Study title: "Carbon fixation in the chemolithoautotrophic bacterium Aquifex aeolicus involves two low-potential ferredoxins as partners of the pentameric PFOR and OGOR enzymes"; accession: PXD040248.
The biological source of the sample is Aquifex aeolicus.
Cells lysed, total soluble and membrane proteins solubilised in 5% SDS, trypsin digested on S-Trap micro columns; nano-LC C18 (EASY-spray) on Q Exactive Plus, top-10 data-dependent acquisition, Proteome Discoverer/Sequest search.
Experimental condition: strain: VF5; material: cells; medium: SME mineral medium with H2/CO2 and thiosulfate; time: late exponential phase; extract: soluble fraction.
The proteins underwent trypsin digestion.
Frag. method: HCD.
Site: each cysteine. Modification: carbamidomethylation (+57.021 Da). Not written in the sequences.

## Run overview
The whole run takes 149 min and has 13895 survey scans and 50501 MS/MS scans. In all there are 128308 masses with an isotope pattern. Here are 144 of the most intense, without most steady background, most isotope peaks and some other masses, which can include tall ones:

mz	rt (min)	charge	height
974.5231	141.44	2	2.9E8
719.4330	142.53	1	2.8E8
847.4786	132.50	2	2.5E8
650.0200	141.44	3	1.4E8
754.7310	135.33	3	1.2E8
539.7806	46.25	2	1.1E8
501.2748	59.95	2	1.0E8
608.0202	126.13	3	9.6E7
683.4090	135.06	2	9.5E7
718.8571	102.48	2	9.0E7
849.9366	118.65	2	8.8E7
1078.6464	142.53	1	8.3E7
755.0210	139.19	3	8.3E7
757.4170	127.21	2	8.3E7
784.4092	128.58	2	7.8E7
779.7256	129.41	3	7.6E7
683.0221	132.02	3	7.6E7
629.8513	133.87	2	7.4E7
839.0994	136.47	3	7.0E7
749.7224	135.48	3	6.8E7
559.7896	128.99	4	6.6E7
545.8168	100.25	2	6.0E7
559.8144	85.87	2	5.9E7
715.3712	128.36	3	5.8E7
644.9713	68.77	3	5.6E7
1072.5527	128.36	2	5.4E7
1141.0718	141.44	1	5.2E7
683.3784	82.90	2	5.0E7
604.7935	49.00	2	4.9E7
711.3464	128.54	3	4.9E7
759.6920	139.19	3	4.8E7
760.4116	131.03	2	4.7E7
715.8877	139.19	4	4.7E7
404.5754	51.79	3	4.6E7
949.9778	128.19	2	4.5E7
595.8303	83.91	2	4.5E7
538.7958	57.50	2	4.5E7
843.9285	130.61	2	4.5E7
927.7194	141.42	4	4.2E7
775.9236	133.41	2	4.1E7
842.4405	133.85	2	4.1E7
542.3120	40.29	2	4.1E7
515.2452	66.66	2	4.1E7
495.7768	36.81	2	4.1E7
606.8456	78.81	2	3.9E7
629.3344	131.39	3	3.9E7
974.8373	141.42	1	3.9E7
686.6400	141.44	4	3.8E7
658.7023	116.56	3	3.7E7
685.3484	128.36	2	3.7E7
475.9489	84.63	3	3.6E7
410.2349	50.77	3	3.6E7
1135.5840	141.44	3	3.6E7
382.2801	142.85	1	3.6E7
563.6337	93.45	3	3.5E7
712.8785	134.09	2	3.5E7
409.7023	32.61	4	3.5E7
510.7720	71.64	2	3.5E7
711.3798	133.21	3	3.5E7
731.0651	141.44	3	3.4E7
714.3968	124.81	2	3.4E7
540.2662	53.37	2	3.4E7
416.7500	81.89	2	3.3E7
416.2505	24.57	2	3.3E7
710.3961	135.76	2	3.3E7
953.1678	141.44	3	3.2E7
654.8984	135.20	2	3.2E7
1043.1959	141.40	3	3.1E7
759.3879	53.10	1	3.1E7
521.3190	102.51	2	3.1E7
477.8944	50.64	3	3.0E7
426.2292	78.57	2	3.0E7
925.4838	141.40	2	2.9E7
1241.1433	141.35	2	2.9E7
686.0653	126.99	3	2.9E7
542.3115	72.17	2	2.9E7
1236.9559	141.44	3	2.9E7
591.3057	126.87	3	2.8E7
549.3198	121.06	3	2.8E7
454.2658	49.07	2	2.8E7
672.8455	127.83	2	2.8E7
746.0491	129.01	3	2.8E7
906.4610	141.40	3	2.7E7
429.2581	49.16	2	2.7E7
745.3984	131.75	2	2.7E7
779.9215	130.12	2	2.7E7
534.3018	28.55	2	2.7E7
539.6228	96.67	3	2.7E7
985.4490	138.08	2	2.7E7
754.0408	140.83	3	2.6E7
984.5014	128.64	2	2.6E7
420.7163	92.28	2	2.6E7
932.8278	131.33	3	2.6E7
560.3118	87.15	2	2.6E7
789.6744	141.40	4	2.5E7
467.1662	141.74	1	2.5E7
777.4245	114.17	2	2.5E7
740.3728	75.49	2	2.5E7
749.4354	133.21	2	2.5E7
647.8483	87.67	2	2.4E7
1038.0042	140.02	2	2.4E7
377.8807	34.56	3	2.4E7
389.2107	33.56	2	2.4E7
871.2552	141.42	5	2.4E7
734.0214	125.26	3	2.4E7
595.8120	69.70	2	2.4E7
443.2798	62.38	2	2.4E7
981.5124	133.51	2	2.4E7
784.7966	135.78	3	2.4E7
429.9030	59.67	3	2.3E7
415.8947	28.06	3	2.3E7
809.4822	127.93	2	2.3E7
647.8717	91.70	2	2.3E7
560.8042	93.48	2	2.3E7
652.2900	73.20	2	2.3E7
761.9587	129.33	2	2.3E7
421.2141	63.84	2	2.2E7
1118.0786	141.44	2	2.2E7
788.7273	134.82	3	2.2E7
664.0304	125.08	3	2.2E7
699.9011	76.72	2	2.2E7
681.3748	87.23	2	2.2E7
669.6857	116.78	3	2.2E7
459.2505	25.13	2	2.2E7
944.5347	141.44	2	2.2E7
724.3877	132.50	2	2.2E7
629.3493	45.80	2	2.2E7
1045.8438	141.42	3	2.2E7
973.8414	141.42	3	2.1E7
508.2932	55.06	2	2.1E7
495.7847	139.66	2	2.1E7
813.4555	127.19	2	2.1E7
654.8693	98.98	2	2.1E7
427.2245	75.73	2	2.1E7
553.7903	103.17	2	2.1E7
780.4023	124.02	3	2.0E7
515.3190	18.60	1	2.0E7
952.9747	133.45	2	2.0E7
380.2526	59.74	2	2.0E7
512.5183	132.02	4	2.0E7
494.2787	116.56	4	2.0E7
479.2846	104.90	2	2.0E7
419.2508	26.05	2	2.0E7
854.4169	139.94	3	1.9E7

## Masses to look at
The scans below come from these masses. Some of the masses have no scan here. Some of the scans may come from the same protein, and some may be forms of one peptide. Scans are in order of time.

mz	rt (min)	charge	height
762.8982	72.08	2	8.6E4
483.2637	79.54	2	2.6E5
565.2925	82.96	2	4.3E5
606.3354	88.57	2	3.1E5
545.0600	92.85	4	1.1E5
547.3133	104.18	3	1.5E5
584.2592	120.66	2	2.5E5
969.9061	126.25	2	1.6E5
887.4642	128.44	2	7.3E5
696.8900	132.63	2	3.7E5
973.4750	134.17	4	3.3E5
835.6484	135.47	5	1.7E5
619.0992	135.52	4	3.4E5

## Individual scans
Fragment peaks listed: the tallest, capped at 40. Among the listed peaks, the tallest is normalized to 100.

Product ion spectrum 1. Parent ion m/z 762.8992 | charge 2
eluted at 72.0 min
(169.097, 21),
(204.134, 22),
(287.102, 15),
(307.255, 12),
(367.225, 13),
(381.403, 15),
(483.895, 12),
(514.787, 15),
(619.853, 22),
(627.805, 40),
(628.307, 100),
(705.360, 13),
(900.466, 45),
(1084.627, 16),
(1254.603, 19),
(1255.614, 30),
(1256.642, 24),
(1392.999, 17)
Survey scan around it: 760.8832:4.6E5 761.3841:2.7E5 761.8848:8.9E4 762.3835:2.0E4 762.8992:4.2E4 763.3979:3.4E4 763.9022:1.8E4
Fragment matches:
mz,ion
204.134,y2+ +GK
900.466,y8+
514.787,y9++ +K
619.853,y11++ +PI
287.102,b3+ +DGN
705.360,b7-NH3+
Hits:
1. DGNPIKPEEIEVGK (90%)

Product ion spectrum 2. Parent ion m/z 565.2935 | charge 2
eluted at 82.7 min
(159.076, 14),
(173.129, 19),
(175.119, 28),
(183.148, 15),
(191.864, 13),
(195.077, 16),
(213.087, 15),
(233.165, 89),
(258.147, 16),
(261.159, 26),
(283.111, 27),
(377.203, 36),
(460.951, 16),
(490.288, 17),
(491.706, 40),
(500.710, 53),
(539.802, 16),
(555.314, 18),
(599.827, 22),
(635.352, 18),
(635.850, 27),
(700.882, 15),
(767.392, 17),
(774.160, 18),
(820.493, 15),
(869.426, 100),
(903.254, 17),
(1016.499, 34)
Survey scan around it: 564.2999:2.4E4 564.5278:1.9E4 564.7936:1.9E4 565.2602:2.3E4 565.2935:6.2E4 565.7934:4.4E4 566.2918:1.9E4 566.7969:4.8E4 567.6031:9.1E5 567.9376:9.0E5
Fragment matches:
mz,ion
377.203,y3+ +TEK
490.288,y4+ +I
869.426,y7+ +SEY
1016.499,y8+ +F
261.159,b2+ +IF
258.147,y2-H2O+
635.352,y5-H2O+
233.165,a2+
Hits:
1. IFSEYITEK (98%)

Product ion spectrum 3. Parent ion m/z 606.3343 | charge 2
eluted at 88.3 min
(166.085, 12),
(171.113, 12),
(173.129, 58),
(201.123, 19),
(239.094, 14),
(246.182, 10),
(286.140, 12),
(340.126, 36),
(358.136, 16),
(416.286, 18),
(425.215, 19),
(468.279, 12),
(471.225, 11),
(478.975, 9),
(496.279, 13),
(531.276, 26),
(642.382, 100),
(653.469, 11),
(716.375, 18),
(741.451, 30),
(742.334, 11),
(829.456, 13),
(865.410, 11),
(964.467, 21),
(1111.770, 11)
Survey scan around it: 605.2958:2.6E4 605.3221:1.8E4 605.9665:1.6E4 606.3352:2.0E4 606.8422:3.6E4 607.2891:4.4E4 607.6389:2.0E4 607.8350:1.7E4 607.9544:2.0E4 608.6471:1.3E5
Fragment matches:
mz,ion
246.182,y2+ +VK
416.286,y4+ +GL
642.382,y6+ +PE
741.451,y7+ +V
358.136,b3+ +ENN
471.225,b4+ +L
340.126,b3-H2O+
171.113,internal GL
496.279,internal PEGLV
Hits:
1. ENNLVPEGLVK (99%)

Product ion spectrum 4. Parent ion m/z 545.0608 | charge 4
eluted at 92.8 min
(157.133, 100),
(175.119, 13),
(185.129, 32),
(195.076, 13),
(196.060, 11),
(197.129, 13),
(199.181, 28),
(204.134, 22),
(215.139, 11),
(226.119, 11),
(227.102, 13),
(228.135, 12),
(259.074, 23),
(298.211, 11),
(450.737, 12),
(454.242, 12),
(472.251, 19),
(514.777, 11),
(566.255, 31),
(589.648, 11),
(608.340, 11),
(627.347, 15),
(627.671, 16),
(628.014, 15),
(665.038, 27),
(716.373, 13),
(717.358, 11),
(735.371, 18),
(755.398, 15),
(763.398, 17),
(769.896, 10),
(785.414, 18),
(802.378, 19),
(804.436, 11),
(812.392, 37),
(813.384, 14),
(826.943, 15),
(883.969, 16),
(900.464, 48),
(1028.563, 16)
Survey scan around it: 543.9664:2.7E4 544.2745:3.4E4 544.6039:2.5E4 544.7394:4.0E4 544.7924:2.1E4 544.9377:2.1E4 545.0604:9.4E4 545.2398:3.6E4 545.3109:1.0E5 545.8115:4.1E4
Fragment matches:
mz,ion
204.134,y2+ +GK
900.464,y8+
450.737,y8++
1028.563,y9+ +K
826.943,y15++
883.969,y16++ +N
589.648,y16+++
627.347,y17+++ +L
665.038,y18+++ +L
185.129,b2+ +AI
298.211,b3+ +L
157.133,a2+
227.102,internal PE
228.135,internal LN
Hits:
1. AILLNKDGNPIKPEEIEVGK (90%)

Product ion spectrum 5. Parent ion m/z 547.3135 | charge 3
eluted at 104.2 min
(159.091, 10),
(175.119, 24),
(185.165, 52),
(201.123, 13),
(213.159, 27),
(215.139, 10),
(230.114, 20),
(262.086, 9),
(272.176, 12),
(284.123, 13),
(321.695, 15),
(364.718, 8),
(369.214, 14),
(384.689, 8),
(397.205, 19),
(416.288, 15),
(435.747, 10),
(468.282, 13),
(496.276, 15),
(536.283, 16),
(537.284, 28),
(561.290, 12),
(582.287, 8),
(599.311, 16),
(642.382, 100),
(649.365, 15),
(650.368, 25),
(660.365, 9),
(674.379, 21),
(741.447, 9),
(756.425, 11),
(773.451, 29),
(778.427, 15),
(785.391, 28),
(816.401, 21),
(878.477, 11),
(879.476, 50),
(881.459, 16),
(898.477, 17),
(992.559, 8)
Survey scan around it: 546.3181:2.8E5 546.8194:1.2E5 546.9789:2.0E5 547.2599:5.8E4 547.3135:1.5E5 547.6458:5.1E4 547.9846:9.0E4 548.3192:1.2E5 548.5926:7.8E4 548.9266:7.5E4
Fragment matches:
mz,ion
416.288,y4+
642.382,y6+ +PE
321.695,y6++
741.447,y7+ +V
785.391,b6+
898.477,b7+ +L
384.689,b6-NH3++
881.459,b7-NH3+
272.176,a2+
284.123,internal PEG
397.205,internal PEGL
496.276,internal PEGLV
159.091,immonium W
Hits:
1. WIKENNLVPEGLVK at M+1 (85%)

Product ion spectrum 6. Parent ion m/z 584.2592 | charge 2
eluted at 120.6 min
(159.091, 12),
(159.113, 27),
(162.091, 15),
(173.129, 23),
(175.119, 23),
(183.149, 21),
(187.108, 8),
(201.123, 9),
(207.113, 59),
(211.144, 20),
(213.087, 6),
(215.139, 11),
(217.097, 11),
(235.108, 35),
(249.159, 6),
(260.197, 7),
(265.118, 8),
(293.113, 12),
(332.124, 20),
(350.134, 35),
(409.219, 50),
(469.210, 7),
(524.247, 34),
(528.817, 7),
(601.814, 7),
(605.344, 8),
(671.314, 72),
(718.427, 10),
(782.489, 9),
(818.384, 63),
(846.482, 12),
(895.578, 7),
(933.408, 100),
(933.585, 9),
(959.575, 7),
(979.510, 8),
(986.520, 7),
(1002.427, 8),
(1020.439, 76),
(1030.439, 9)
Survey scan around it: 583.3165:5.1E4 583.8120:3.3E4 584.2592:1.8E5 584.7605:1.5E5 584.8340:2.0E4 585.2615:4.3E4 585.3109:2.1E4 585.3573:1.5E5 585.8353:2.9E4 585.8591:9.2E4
Fragment matches:
mz,ion
175.119,y1+ +R
409.219,y3+ +AY
524.247,y4+ +D
671.314,y5+ +F
818.384,y6+ +F
933.408,y7+ +D
1020.439,y8+ +S
235.108,b2+ +FS
350.134,b3+ +D
1002.427,y8-H2O+
217.097,b2-H2O+
332.124,b3-H2O+
207.113,a2+
Hits:
1. FSDFFDAYR (99%)

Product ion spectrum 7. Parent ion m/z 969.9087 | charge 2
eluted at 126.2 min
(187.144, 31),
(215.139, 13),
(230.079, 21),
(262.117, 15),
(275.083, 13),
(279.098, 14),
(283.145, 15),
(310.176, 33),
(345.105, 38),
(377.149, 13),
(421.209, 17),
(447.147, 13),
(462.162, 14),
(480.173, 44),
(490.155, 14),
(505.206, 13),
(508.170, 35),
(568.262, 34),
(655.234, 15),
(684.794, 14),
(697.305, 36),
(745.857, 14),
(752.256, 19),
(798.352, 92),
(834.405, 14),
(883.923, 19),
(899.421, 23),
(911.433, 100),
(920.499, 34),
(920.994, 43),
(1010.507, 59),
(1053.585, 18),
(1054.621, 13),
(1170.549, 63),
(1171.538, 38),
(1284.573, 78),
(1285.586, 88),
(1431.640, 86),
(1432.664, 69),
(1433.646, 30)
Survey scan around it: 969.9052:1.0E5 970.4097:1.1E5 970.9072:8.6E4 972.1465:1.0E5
Fragment matches:
mz,ion
310.176,y2+ +YK
568.262,y4+ +EE
697.305,y5+ +E
798.352,y6+ +T
911.433,y7+ +L
1010.507,y8+ +V
1170.549,y9+ +C
1284.573,y10+ +N
1431.640,y11+ +F
230.079,b3+ +GGD
345.105,b4+ +D
508.170,b5+ +Y
655.234,b6+ +F
421.209,y3-H2O+
490.155,b5-H2O+
752.256,b7-NH3+
480.173,a5+
187.144,internal LT-CO
215.139,internal LT
262.117,internal FN
275.083,internal NC
279.098,internal DY
1285.586,y10+ iso1
Hits:
1. GGDDYFNCVLTEEEYK (99%)

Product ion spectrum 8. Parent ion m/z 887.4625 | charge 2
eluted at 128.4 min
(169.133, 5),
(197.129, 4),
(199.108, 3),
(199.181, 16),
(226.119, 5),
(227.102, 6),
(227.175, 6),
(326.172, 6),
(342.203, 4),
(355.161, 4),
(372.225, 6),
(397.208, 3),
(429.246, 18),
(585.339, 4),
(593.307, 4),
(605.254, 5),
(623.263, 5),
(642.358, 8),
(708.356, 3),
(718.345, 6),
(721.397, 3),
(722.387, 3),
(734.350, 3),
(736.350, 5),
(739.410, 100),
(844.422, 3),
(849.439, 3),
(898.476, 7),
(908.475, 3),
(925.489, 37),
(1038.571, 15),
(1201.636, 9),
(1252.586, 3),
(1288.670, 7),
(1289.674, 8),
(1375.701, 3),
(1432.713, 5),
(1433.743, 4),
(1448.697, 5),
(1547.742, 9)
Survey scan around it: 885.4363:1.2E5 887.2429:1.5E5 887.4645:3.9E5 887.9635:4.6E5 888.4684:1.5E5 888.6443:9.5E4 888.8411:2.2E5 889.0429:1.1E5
Fragment matches:
mz,ion
372.225,y3+ +PQK
429.246,y4+ +G
585.339,y6+ +GV
642.358,y7+ +G
739.410,y8+ +P
925.489,y9+ +W
1038.571,y10+ +L
1201.636,y11+ +Y
1288.670,y12+ +S
1375.701,y13+ +S
1432.713,y14+ +G
1547.742,y15+ +D
227.175,b2+ +LL
342.203,b3+ +D
736.350,b7+
849.439,b8+ +L
722.387,y8-NH3+
708.356,y14-NH3++
718.345,b7-H2O+
199.181,a2+
226.119,internal PQ
1289.674,y12+ iso1
Hits:
1. LLDGSSYLWPGGVGPQK (99%)

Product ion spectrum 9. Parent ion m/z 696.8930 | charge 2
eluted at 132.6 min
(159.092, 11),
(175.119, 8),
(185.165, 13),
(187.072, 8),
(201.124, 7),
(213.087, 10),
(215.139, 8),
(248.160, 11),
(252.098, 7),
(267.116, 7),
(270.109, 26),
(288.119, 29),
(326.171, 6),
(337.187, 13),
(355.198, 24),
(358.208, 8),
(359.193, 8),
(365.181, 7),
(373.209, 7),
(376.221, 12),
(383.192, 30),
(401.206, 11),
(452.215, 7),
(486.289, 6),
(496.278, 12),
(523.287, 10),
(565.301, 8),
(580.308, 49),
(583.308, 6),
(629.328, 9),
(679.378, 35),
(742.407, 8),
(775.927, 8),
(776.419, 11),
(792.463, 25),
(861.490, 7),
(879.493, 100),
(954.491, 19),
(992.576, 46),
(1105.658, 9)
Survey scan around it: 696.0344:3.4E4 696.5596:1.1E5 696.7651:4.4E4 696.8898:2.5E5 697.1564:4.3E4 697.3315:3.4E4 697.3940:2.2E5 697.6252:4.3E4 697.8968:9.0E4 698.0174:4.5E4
Fragment matches:
mz,ion
248.160,y2+ +TK
376.221,y3+ +Q
523.287,y4+ +F
580.308,y5+ +G
679.378,y6+ +V
792.463,y7+ +L
879.493,y8+ +S
992.576,y9+ +L
1105.658,y10+ +L
187.072,b2+ +EG
288.119,b3+ +T
401.206,b4+ +L
358.208,y3-H2O+
359.193,y3-NH3+
861.490,y8-H2O+
270.109,b3-H2O+
383.192,b4-H2O+
496.278,b5-H2O+
583.308,b6-H2O+
373.209,a4+
201.124,internal LS
215.139,internal TL
Hits:
1. EGTLLSLVGFQTK (99%)

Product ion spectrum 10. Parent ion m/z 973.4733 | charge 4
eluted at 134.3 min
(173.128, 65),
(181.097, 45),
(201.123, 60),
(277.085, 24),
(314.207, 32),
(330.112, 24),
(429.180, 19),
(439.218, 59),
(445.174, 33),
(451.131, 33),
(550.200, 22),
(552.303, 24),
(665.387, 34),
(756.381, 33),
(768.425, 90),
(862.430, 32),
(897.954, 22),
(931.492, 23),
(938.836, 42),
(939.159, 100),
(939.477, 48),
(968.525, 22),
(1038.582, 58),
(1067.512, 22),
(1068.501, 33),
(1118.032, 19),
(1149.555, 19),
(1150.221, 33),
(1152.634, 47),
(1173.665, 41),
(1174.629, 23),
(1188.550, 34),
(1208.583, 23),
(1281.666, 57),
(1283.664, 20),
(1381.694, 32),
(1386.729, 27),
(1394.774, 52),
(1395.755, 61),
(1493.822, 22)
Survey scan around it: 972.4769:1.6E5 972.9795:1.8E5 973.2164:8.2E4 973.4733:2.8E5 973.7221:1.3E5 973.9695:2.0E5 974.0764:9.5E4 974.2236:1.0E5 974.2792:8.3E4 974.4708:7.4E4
Fragment matches:
mz,ion
768.425,y7+
931.492,y8+ +Y
1208.583,y10+ +NY
201.123,b2+ +SI
314.207,b3+ +I
756.381,b13++
173.128,a2+
Hits:
1. SIIAFCAICPHQLSYPTPDYSFINYYPPDKPSK at M+1 (60%)

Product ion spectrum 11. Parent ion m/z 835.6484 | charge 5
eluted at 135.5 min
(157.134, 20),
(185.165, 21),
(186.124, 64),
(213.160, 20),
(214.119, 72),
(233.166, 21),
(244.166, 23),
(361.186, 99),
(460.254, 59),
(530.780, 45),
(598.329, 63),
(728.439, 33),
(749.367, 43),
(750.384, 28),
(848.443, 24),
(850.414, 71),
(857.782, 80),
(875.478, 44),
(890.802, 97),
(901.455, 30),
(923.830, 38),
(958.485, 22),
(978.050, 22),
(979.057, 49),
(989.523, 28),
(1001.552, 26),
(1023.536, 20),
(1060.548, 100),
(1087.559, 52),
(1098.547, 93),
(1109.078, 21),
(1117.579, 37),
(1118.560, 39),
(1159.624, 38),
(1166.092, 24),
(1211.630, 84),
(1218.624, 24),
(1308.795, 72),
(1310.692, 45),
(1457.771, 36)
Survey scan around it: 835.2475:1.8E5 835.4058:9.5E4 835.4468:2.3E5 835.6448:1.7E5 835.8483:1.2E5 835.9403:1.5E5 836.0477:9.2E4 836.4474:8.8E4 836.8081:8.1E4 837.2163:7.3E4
Fragment matches:
mz,ion
749.367,y7+
850.414,y8+ +T
1060.548,y10+ +PL
530.780,y10++
1117.579,y11+ +G
1218.624,y12+ +T
1001.552,b17++
857.782,b22+++
890.802,b23+++ +V
923.830,b24+++ +V
Hits:
1. IESHPNITLIREEVKEIPEDEVVVIATGPLTSDALSEK at M+3 (60%)

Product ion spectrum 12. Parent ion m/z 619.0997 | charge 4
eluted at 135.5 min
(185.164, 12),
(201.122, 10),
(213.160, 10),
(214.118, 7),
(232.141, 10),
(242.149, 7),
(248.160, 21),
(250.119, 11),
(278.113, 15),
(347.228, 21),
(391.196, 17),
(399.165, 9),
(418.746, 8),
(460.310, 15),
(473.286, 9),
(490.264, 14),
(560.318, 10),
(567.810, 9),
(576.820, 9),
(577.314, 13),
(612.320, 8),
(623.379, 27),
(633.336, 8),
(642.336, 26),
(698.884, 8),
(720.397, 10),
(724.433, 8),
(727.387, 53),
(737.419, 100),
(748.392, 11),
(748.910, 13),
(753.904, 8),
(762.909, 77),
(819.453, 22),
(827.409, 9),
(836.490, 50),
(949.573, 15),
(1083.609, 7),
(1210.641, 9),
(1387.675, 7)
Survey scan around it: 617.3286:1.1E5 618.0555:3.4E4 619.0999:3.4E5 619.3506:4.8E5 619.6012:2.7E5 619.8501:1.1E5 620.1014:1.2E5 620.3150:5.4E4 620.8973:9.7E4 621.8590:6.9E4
Fragment matches:
mz,ion
248.160,y2+ +TK
347.228,y3+ +V
460.310,y4+ +I
623.379,y5+ +Y
737.419,y6+ +N
836.490,y7+ +V
418.746,y7++
949.573,y8+ +L
720.397,y20+++
724.433,b7+
242.149,b7+++
576.820,b11++
642.336,b12++ +M
698.884,b13++ +L
727.387,b14++ +G
762.909,b15++ +A
819.453,b16++ +L
567.810,b11-H2O++
633.336,b12-H2O++
753.904,b15-H2O++
185.164,internal LV-CO
201.122,internal VT
213.160,internal LV
214.118,internal VN
250.119,internal NY-CO
278.113,internal NY
391.196,internal NYI
490.264,internal LVNY
Hits:
1. GEKPLKAPTETMLGALVNYIVTK (99%)

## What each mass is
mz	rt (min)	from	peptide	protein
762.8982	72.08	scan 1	DGNPIKPEEIEVGK	soxF
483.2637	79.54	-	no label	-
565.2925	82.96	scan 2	IFSEYITEK	trmFO
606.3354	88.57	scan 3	ENNLVPEGLVK	trmFO
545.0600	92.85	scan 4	AILLNKDGNPIKPEEIEVGK	soxF
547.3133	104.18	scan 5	WIKENNLVPEGLVK at M+1	trmFO
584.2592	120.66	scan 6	FSDFFDAYR	soxF
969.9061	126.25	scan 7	GGDDYFNCVLTEEEYK	trmFO
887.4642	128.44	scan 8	LLDGSSYLWPGGVGPQK	soxF
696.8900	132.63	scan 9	EGTLLSLVGFQTK	trmFO
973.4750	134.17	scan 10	SIIAFCAICPHQLSYPTPDYSFINYYPPDKPSK at M+1 (uncertain)	soxF, if the peptide is right
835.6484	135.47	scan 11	IESHPNITLIREEVKEIPEDEVVVIATGPLTSDALSEK at M+3 (uncertain)	trmFO, if the peptide is right
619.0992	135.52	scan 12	GEKPLKAPTETMLGALVNYIVTK	trmFO

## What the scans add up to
- Scans 1, 4, 6 and 8: 4 peptides of Rieske-I iron sulfur protein (soxF, O66599). These scans cover residues 41-60, 89-105 and 195-203 of its 238 residues. Scan 10 may belong here too.
- Scans 2, 3, 5, 7, 9 and 12: 6 peptides of Methylenetetrahydrofolate--tRNA-(uracil-5-)-methyltransferase TrmFO (trmFO, O66913). These scans cover residues 100-108, 185-200, 271-283, 366-388 and 430-443 of its 445 residues. Scan 11 may belong here too.